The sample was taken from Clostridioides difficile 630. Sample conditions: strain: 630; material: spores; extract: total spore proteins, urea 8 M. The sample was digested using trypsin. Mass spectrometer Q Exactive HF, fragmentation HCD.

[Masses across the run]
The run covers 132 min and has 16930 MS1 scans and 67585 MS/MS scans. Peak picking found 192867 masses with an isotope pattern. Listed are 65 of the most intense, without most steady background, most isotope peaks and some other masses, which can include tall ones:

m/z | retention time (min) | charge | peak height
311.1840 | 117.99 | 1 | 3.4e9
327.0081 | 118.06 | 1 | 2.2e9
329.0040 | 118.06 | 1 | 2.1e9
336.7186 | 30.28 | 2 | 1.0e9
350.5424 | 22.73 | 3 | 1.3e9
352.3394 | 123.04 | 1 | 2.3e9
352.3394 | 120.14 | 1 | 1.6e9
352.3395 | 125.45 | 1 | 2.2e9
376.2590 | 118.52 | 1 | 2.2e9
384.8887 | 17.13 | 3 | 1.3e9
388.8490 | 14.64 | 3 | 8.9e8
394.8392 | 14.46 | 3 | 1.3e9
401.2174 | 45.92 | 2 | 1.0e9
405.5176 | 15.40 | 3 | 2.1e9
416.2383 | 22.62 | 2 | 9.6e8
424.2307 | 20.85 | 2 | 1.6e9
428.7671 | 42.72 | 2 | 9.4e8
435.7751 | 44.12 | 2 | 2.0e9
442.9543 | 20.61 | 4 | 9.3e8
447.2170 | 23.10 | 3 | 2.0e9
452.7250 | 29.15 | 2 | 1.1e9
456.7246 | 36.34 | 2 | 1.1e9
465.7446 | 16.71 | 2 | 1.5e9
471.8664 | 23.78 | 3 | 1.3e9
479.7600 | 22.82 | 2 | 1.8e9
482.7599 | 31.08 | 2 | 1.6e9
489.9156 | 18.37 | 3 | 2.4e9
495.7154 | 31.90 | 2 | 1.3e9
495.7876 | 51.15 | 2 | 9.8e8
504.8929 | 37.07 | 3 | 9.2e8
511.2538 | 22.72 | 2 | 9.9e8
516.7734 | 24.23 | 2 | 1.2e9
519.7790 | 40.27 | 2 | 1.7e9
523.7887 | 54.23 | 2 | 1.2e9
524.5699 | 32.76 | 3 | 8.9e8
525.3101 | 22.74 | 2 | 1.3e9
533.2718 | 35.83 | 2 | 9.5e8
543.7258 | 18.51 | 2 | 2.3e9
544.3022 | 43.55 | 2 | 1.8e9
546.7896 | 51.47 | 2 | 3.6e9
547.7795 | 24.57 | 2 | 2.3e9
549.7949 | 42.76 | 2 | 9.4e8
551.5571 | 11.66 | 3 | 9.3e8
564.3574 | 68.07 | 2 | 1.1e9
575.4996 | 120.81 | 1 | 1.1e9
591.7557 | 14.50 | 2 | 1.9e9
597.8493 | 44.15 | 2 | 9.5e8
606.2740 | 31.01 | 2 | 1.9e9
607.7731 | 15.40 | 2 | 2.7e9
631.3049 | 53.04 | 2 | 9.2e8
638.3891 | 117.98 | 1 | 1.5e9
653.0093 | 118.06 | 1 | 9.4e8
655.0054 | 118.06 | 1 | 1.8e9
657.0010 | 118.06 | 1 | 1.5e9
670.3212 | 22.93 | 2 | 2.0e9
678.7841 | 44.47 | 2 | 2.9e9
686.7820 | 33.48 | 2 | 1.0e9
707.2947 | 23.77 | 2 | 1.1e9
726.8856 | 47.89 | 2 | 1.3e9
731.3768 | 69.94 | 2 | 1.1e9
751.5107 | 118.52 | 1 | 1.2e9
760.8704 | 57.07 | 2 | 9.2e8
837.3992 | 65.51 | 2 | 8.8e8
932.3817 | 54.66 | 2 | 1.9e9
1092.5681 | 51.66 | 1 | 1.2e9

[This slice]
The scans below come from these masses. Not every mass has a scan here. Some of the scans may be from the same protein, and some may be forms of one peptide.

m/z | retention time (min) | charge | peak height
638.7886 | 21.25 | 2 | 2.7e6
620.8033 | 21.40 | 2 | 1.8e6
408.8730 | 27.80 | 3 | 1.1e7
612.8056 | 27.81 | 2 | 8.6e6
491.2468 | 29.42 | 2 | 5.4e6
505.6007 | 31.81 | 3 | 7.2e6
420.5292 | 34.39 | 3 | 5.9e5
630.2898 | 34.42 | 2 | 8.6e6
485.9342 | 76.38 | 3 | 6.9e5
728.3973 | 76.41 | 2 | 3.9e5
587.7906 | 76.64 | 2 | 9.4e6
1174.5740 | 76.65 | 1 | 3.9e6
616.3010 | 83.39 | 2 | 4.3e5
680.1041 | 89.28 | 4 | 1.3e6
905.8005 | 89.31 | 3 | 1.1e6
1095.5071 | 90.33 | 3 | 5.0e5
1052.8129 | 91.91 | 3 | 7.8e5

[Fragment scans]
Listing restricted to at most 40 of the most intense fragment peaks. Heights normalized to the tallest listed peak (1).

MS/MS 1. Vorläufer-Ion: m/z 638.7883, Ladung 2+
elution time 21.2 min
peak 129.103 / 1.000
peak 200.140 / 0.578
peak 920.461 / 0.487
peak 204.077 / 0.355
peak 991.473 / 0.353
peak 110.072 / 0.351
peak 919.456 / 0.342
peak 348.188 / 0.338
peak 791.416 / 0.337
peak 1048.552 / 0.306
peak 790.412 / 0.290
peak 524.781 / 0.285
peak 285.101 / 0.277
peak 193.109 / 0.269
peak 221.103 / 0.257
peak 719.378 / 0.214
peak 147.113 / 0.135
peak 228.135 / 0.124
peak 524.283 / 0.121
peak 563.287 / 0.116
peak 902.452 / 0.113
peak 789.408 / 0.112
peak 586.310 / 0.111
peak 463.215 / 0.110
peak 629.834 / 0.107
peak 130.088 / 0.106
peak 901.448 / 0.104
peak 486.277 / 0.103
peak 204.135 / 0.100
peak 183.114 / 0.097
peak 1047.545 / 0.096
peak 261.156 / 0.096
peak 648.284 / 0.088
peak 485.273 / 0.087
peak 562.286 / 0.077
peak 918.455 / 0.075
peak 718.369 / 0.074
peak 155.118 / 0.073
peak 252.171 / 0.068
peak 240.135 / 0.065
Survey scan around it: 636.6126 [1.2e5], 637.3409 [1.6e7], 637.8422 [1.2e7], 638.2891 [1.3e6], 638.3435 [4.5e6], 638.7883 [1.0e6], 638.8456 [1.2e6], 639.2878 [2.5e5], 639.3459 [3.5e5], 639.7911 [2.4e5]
Suggested sequence: HM[+15.9949]PFVEENEK at M+1, moderate
Protein: Proline iminopeptidase (pip, Q184M8), if the peptide is right
Annotated peaks: 129.103 y1-H2O, 991.473 y8, 110.072 immonium H, 285.101 b2, 221.103 b2-CH4SO, 147.113 y1, 130.088 y1-NH3, 648.284 y5

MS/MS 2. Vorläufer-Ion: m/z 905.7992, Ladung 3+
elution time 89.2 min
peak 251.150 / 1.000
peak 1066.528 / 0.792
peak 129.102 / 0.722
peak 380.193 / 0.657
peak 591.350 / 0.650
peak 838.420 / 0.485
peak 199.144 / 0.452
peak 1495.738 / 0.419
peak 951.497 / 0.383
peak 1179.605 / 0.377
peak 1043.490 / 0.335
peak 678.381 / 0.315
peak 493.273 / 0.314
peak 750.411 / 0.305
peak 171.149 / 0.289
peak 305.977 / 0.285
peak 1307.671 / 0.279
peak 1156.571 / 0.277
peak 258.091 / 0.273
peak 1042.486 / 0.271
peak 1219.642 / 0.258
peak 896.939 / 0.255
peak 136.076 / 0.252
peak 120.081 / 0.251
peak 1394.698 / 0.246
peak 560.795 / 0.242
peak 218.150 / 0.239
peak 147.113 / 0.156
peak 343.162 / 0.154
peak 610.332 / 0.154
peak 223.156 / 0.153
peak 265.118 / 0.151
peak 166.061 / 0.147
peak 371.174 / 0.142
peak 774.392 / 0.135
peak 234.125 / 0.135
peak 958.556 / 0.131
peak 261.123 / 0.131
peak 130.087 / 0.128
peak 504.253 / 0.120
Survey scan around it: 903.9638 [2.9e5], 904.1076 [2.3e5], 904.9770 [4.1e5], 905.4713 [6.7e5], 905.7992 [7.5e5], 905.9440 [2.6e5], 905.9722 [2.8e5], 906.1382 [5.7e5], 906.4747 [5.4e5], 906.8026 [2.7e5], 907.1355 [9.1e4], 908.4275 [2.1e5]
Suggested sequence: LHEIKEPC[+57.0215]LVTSGAIDLC[+57.0215]SPYIAK at M+1, very high
Protein: Proline iminopeptidase (pip, Q184M8)
Annotated peaks: 251.150 b2, 1066.528 y9, 129.102 y1-H2O, 380.193 b3, 591.350 y5, 838.420 y7, 1495.738 y14, 951.497 y8, 1179.605 y10, 678.381 y6, 493.273 b4, 750.411 b6, 1307.671 y12, 258.091 int. PC[+57.0215], 1219.642 b10, 136.076 immonium Y, 1394.698 y13, 560.795 b9(2+), 218.150 y2, 147.113 y1, 610.332 b10(2+), 223.156 a2, 371.174 int. PC[+57.0215]L, 261.123 int. PY, 130.087 y1-NH3, 504.253 b8(2+)

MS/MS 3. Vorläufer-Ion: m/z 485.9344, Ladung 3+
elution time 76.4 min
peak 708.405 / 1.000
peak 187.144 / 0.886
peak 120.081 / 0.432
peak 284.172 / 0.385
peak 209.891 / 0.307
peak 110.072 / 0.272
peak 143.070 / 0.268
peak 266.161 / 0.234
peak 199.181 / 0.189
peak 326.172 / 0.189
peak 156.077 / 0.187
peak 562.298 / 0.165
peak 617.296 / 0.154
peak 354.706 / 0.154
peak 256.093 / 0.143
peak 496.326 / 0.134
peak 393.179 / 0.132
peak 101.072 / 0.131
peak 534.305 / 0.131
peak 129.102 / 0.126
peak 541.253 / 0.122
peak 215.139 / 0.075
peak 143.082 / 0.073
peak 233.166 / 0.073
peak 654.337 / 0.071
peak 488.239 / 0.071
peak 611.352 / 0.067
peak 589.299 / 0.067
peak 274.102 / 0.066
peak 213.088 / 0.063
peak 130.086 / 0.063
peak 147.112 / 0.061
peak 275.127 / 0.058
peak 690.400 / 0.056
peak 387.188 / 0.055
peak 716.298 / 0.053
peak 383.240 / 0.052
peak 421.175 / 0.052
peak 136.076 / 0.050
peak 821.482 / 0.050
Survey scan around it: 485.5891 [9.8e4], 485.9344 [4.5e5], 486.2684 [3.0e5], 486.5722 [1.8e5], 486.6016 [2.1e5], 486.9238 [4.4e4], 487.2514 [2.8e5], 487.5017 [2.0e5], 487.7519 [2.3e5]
Suggested sequence: TLGTDFIPDIVHK, very high
Protein: Transcriptional regulator, LysR family (CD630_27110, Q183E6)
Annotated peaks: 708.405 y6, 187.144 a2, 120.081 immonium F, 284.172 y2, 110.072 immonium H, 266.161 y2-H2O, 326.172 int. IPD, 562.298 int. PDIVH, 617.296 b6-H2O, 354.706 y6(2+), 256.093 int. GTD-H2O, 496.326 y4, 129.102 y1-H2O, 215.139 b2, 488.239 b5, 611.352 y5, 274.102 int. GTD, 213.088 int. PD, 130.086 y1-NH3, 147.112 y1, 690.400 y6-H2O, 387.188 int. LGTD, 383.240 y3, 421.175 int. GTDF, 821.482 y7

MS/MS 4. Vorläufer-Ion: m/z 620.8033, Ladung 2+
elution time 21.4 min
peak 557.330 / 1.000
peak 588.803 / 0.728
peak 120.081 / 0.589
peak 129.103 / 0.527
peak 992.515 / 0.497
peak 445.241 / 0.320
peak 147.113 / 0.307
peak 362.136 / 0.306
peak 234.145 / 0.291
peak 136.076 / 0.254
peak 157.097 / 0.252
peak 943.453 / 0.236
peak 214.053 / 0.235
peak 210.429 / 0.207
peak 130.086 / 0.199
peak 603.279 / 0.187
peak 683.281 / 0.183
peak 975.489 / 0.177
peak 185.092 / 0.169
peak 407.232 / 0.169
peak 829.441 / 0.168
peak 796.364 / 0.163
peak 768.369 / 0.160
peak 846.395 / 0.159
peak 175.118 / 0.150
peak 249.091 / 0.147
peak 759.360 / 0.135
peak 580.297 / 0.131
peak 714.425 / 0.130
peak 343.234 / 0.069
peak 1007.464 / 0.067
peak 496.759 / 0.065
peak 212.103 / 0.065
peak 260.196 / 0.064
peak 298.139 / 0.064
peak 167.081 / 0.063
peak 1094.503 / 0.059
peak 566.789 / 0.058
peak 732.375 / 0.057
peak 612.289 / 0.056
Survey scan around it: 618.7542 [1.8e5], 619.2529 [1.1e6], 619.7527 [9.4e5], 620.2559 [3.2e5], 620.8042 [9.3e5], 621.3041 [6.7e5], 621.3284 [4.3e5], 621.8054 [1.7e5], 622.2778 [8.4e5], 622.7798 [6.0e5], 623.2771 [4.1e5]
Suggested sequence: TM[+15.9949]YDRIPNSK, very high
Protein: Proline iminopeptidase (pip, Q184M8)
Annotated peaks: 588.803 prec-CH4SO(2+), 129.103 y1-H2O, 992.515 y8, 445.241 y4, 147.113 y1, 234.145 y2, 136.076 immonium Y, 130.086 y1-NH3, 683.281 b5, 975.489 y8-NH3, 185.092 b2-CH4SO, 796.364 b6, 768.369 a6, 249.091 b2, 714.425 y6, 1007.464 b8, 496.759 y8(2+), 1094.503 b9, 612.289 prec-NH3(2+)

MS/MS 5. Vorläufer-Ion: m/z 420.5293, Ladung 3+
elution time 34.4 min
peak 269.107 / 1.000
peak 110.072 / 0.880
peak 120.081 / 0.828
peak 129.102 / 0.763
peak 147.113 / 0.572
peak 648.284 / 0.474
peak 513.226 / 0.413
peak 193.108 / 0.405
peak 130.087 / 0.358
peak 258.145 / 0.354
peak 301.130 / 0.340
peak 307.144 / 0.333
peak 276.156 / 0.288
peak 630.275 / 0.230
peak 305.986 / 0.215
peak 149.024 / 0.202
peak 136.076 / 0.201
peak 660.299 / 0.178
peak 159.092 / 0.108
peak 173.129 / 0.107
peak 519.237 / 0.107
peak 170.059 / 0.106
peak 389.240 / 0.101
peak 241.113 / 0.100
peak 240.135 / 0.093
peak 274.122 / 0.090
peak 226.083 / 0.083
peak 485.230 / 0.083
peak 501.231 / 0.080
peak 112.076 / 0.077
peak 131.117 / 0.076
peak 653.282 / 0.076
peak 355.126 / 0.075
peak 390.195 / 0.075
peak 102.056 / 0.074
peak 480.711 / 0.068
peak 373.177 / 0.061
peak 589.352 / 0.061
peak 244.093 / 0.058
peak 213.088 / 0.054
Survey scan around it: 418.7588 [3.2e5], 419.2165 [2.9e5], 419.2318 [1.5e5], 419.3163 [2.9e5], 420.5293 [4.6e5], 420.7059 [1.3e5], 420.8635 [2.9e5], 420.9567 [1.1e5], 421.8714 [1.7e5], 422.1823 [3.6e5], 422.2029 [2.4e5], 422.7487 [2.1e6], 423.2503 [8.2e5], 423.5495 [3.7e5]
Suggested sequence: HMPFVEENEK, very high
Protein: Proline iminopeptidase (pip, Q184M8)
Annotated peaks: 269.107 b2, 110.072 immonium H, 120.081 immonium F, 129.102 y1-H2O, 147.113 y1, 648.284 y5, 513.226 b4, 130.087 y1-NH3, 258.145 y2-H2O, 276.156 y2, 630.275 y5-H2O, 519.237 y4, 241.113 a2, 226.083 int. EN-H2O, 485.230 a4, 501.231 y4-H2O, 390.195 y3, 102.056 immonium E, 373.177 y3-NH3, 244.093 int. EN

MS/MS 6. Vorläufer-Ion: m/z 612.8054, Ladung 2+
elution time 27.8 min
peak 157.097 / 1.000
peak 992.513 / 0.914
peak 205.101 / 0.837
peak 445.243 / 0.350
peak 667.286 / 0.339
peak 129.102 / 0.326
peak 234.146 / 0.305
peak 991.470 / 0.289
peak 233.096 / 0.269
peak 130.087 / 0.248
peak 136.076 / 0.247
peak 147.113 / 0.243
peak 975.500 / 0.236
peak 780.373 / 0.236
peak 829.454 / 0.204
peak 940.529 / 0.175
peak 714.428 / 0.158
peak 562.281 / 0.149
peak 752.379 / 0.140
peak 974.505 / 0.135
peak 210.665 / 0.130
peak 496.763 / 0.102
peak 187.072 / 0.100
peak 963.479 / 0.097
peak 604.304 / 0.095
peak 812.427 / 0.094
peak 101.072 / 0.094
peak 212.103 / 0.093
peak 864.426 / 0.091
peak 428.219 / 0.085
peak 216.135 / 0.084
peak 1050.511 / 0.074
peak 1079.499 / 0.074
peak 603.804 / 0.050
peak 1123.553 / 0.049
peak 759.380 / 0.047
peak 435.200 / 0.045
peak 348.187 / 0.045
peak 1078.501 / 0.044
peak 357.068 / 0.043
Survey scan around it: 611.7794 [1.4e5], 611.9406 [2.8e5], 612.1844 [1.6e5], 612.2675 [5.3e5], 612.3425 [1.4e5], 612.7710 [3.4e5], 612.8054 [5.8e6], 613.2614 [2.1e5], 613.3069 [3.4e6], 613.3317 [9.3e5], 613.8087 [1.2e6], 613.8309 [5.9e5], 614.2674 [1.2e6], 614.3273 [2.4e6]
Against scan 4, the neutral mass is about 16.00 Da lighter. Shared peaks include scan 4's y1, y2, y4, y6, y8 and y8(2+). Shifted by that mass: that scan's b2 to 233.096, b5 to 667.286, b6 to 780.373, b8 to 991.470, b9 to 1078.501.
Suggested sequence: TMYDRIPNSK, very high
Protein: Proline iminopeptidase (pip, Q184M8)
Annotated peaks: 992.513 y8, 205.101 a2, 445.243 y4, 667.286 b5, 129.102 y1-H2O, 234.146 y2, 991.470 b8, 233.096 b2, 130.087 y1-NH3, 136.076 immonium Y, 147.113 y1, 975.500 y8-NH3, 780.373 b6, 829.454 y7, 714.428 y6, 562.281 y9(2+), 752.379 a6, 974.505 y8-H2O, 496.763 y8(2+), 963.479 a8, 812.427 y7-NH3, 212.103 int. PN, 428.219 y4-NH3, 216.135 y2-H2O, 1050.511 a9, 603.804 prec-H2O(2+), 1123.553 y9, 435.200 int. YDR, 348.187 y3, 1078.501 b9

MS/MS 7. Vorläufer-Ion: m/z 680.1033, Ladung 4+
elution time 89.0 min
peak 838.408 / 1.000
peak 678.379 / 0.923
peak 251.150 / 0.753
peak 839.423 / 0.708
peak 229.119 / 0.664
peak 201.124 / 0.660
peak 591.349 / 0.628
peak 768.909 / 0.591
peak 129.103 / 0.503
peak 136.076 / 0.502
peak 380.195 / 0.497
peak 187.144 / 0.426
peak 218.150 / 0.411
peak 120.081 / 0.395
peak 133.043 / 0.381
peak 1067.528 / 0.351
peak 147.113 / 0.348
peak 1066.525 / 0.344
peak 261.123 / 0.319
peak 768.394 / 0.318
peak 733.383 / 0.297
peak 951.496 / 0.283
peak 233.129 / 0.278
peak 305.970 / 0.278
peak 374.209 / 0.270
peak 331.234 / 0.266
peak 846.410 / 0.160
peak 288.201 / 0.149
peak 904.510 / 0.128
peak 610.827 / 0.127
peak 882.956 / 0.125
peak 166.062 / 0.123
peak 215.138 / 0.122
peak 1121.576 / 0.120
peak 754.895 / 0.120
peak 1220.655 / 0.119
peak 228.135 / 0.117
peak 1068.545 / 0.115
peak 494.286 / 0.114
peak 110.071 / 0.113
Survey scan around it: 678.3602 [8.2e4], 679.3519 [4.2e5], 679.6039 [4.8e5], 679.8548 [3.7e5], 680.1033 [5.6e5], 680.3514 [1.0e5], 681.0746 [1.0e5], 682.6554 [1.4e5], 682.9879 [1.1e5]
Suggested sequence: LHEIKEPC[+57.0215]LVTSGAIDLC[+57.0215]SPYIAK at M+3, high
Protein: Proline iminopeptidase (pip, Q184M8)
Annotated peaks: 838.408 y7, 678.379 y6, 251.150 b2, 229.119 int. ID, 201.124 y2-NH3, 591.349 y5, 129.103 y1-H2O, 136.076 immonium Y, 380.195 b3, 218.150 y2, 133.043 immonium C(cam), 1067.528 y9 isotope, 147.113 y1, 1066.525 y9, 261.123 int. PY, 768.394 b14(2+), 733.383 b6-NH3, 951.496 y8, 233.129 int. PY-CO, 374.209 int. PYI, 331.234 y3, 110.071 immonium H

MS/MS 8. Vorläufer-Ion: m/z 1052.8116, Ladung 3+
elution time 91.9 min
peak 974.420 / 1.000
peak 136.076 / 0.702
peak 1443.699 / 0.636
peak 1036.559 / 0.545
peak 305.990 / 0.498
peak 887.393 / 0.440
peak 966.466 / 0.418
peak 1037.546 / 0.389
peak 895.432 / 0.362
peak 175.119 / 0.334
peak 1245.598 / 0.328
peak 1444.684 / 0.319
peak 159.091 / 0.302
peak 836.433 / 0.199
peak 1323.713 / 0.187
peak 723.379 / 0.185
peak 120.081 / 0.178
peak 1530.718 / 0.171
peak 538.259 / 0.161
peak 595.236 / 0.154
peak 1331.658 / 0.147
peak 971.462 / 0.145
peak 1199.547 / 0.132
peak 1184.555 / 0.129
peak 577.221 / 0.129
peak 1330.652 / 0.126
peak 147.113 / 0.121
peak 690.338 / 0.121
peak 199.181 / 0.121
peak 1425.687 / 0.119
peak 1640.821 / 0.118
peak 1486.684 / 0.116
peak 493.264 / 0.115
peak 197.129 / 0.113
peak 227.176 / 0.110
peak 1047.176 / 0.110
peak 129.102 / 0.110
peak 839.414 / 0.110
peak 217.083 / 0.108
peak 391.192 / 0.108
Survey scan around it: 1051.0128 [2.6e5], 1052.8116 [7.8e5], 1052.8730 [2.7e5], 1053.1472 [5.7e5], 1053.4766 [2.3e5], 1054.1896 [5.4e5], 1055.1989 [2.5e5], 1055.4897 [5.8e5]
Suggested sequence: SGSEAYIVGWGQNEFSPTGTLSGYEFTDR at M+1, moderate; else SGSEAYIVGWGQN[+0.9840]EFSPTGTLSGYEFTDR, very low
Protein: Proline iminopeptidase (pip, Q184M8)
Annotated peaks (best match): 974.420 y8, 136.076 immonium Y, 1443.699 y13, 887.393 y7, 175.119 y1, 1245.598 y11, 159.091 immonium W, 120.081 immonium F, 1530.718 y14, 538.259 y4, 595.236 b6, 577.221 b6-H2O, 1425.687 y13-H2O, 217.083 int. SE, 391.192 y3

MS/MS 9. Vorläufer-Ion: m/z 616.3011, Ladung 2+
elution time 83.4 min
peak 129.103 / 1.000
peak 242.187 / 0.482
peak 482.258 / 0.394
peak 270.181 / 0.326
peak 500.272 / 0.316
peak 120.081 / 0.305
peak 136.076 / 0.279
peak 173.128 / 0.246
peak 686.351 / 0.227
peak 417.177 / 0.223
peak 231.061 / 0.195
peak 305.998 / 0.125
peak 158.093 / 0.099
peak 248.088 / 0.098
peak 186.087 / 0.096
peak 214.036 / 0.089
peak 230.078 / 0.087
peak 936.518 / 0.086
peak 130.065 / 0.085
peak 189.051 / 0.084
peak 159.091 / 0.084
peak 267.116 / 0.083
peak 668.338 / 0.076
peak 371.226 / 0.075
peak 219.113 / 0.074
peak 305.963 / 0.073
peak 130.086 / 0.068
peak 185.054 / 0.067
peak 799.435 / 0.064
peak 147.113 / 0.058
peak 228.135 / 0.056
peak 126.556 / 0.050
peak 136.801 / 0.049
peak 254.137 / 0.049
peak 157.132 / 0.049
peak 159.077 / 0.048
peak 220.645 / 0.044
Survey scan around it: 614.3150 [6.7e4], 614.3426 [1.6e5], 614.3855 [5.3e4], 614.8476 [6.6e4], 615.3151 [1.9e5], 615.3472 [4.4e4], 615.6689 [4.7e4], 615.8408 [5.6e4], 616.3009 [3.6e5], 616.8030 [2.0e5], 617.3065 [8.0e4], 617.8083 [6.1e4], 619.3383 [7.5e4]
Suggested sequence: [+57.0215]-VLTEWLNAND, moderate
Protein: Proline iminopeptidase (pip, Q184M8), if the peptide is right
Annotated peaks: 129.103 a1, 242.187 a2, 482.258 b4-H2O, 270.181 b2, 500.272 b4, 686.351 b5, 417.177 int. TEW, 231.061 y2-NH3, 158.093 int. NA-CO, 248.088 y2, 186.087 int. NA, 230.078 y2-H2O, 159.091 immonium W, 668.338 b5-H2O, 371.226 b3, 799.435 b6, 228.135 int. LN

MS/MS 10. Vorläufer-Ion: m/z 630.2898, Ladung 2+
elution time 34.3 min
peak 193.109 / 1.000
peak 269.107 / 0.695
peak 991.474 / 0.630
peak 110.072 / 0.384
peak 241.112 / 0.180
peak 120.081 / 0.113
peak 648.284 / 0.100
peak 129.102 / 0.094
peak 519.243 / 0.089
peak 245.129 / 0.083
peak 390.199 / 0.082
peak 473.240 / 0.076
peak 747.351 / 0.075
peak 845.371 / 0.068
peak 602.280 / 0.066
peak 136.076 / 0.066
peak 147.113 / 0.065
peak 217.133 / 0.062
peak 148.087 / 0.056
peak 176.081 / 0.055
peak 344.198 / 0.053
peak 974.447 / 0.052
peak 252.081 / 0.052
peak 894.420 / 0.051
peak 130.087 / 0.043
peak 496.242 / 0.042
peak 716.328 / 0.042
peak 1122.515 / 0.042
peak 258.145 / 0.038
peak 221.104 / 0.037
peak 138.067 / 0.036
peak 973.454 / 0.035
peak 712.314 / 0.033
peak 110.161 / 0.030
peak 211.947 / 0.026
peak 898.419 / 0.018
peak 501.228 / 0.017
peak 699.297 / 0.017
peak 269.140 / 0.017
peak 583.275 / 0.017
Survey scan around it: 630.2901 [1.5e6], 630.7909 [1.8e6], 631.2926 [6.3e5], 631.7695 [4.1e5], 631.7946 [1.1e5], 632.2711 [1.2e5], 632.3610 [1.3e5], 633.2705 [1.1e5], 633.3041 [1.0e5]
Same neutral mass as scan 5, in a different charge state and at about the same time. The peaks in common include scan 5's b2, y1, y3, y4 and y5.
Suggested sequence: HMPFVEENEK, very high
Protein: Proline iminopeptidase (pip, Q184M8)
Annotated peaks: 269.107 b2, 991.474 y8, 110.072 immonium H, 241.112 a2, 120.081 immonium F, 648.284 y5, 129.102 y1-H2O, 519.243 y4, 245.129 int. PF, 390.199 y3, 473.240 int. PFVE, 747.351 y6, 602.280 int. PFVEE, 147.113 y1, 217.133 int. PF-CO, 344.198 int. PFV, 974.447 y8-NH3, 894.420 y7, 130.087 y1-NH3, 496.242 y8(2+), 716.328 int. PFVEEN, 1122.515 y9, 258.145 y2-H2O, 501.228 y4-H2O

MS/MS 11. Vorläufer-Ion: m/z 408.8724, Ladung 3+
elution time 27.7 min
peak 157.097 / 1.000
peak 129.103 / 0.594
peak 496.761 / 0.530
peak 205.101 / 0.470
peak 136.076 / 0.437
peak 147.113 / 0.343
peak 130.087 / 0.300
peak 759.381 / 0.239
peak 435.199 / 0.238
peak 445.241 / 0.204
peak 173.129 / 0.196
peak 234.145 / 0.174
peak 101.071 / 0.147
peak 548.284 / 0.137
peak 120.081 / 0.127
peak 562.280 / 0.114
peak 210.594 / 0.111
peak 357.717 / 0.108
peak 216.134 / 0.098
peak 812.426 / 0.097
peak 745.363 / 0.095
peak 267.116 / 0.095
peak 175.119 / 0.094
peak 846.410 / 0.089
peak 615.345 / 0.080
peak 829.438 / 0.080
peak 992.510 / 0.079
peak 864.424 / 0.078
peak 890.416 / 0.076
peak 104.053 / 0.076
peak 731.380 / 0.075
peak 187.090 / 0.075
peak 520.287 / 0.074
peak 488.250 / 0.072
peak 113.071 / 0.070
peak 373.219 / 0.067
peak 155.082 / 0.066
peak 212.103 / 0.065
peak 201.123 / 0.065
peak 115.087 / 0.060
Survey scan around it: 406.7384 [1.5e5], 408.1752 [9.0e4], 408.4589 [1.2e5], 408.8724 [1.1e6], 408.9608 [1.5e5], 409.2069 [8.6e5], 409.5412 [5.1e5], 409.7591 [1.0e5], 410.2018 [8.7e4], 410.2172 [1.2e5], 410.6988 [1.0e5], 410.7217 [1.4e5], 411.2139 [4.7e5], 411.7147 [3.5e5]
Same neutral mass as scan 6, in a different charge state and at about the same time. Shared peaks include scan 6's y1, y2, y4, y8, y8(2+) and y9(2+).
Suggested sequence: TMYDRIPNSK, very high
Protein: Proline iminopeptidase (pip, Q184M8)
Annotated peaks: 129.103 y1-H2O, 496.761 y8(2+), 205.101 a2, 136.076 immonium Y, 147.113 y1, 130.087 y1-NH3, 435.199 int. YDR, 445.241 y4, 234.145 y2, 548.284 int. YDRI, 562.280 y9(2+), 357.717 y6(2+), 216.134 y2-H2O, 812.426 y7-NH3, 992.510 y8, 104.053 immonium M, 488.250 y8-NH3(2+), 212.103 int. PN

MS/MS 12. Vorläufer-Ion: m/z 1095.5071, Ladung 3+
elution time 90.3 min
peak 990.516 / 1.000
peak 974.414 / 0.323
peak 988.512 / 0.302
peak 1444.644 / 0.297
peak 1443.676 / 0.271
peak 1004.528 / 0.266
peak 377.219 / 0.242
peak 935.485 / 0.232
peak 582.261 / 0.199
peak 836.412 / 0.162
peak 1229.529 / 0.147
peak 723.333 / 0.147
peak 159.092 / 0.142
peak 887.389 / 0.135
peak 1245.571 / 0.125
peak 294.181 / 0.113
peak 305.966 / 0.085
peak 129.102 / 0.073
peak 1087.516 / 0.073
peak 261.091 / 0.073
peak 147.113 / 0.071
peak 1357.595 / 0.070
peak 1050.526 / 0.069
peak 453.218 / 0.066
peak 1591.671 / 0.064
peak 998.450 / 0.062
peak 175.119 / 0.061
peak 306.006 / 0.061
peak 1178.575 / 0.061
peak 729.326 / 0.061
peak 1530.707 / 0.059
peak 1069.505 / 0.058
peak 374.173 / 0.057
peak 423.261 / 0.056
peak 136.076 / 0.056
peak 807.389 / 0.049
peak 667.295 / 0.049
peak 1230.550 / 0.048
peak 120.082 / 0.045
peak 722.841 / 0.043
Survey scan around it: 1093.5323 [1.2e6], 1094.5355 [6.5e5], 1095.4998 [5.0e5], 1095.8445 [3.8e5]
Suggested sequence: KSGSEAYIVGWGQN[+0.9840]EFSPTGTLSGYEFTDR, low; else KSGSEAYIVGWGQNEFSPTGTLSGYEFTDR at M+1, very low; else KSGSEAYIVGWGQ[+0.9840]NEFSPTGTLSGYEFTDR, very low
Protein: Proline iminopeptidase (pip, Q184M8)
Annotated peaks (best match): 974.414 y8, 1443.676 y13, 935.485 b9, 836.412 b8, 723.333 b7, 159.092 immonium W, 887.389 y7, 1245.571 y11, 1087.516 y9, 175.119 y1, 1178.575 b11, 1530.707 y14, 1069.505 y9-H2O, 374.173 y3-NH3, 136.076 immonium Y, 667.295 y5, 120.082 immonium F

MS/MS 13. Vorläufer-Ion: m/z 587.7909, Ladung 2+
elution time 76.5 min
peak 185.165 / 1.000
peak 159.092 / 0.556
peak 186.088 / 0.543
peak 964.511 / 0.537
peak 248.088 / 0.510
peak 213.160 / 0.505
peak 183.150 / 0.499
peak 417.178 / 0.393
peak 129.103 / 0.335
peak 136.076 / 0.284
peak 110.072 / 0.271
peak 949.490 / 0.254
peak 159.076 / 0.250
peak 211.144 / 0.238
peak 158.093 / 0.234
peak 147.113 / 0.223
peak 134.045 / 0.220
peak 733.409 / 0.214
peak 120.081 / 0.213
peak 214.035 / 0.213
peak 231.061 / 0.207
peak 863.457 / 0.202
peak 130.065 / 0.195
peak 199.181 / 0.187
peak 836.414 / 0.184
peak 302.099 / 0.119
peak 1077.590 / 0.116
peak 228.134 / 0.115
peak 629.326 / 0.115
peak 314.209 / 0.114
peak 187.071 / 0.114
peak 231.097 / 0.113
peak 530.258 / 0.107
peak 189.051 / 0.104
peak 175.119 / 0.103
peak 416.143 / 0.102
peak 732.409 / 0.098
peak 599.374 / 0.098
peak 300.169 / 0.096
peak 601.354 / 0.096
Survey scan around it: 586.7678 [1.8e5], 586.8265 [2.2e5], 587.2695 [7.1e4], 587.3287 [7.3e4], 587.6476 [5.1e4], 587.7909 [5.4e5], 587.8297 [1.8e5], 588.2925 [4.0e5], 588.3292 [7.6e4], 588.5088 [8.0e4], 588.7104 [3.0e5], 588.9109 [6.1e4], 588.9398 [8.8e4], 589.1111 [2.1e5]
Suggested sequence: VLTEWLNAND, high
Protein: Proline iminopeptidase (pip, Q184M8)
Annotated peaks: 185.165 a2, 159.092 immonium W, 248.088 y2, 213.160 b2, 417.178 int. TEW, 134.045 y1, 231.061 y2-NH3, 302.099 y3-NH3, 629.326 b5, 314.209 b3, 530.258 int. LTEW, 416.143 y4-NH3

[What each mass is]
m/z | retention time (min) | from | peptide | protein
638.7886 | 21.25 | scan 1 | HM[+15.9949]PFVEENEK at M+1 (uncertain) | pip, if the peptide is right
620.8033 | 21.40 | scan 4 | TM[+15.9949]YDRIPNSK | pip
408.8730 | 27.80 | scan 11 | TMYDRIPNSK | pip
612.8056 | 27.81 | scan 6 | TMYDRIPNSK | pip
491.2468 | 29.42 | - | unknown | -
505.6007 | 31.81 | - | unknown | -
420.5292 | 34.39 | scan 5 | HMPFVEENEK | pip
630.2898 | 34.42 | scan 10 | HMPFVEENEK | pip
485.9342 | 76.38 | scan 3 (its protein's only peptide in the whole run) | TLGTDFIPDIVHK | Transcriptional regulator, LysR family (Q183E6) (rests on one peptide)
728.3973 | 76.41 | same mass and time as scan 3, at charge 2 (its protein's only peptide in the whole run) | TLGTDFIPDIVHK | Transcriptional regulator, LysR family (Q183E6) (rests on one peptide)
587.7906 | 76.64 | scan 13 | VLTEWLNAND | pip
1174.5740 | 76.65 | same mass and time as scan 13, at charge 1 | VLTEWLNAND | pip
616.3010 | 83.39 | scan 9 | [+57.0215]-VLTEWLNAND (uncertain) | pip, if the peptide is right
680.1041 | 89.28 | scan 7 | LHEIKEPC[+57.0215]LVTSGAIDLC[+57.0215]SPYIAK at M+3 | pip
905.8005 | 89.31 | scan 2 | LHEIKEPC[+57.0215]LVTSGAIDLC[+57.0215]SPYIAK at M+1 | pip
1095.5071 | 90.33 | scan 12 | KSGSEAYIVGWGQN[+0.9840]EFSPTGTLSGYEFTDR (uncertain) | pip
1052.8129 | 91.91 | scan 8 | SGSEAYIVGWGQNEFSPTGTLSGYEFTDR at M+1 (uncertain) | pip

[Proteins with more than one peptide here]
- Scans 2, 4, 5, 6, 7, 8, 10, 11, 12 and 13: 6 peptides of Proline iminopeptidase (pip, Q184M8). These scans cover residues 199-262, 271-280 and 284-293 of its 293 residues. Scans 1 and 9 may belong here too.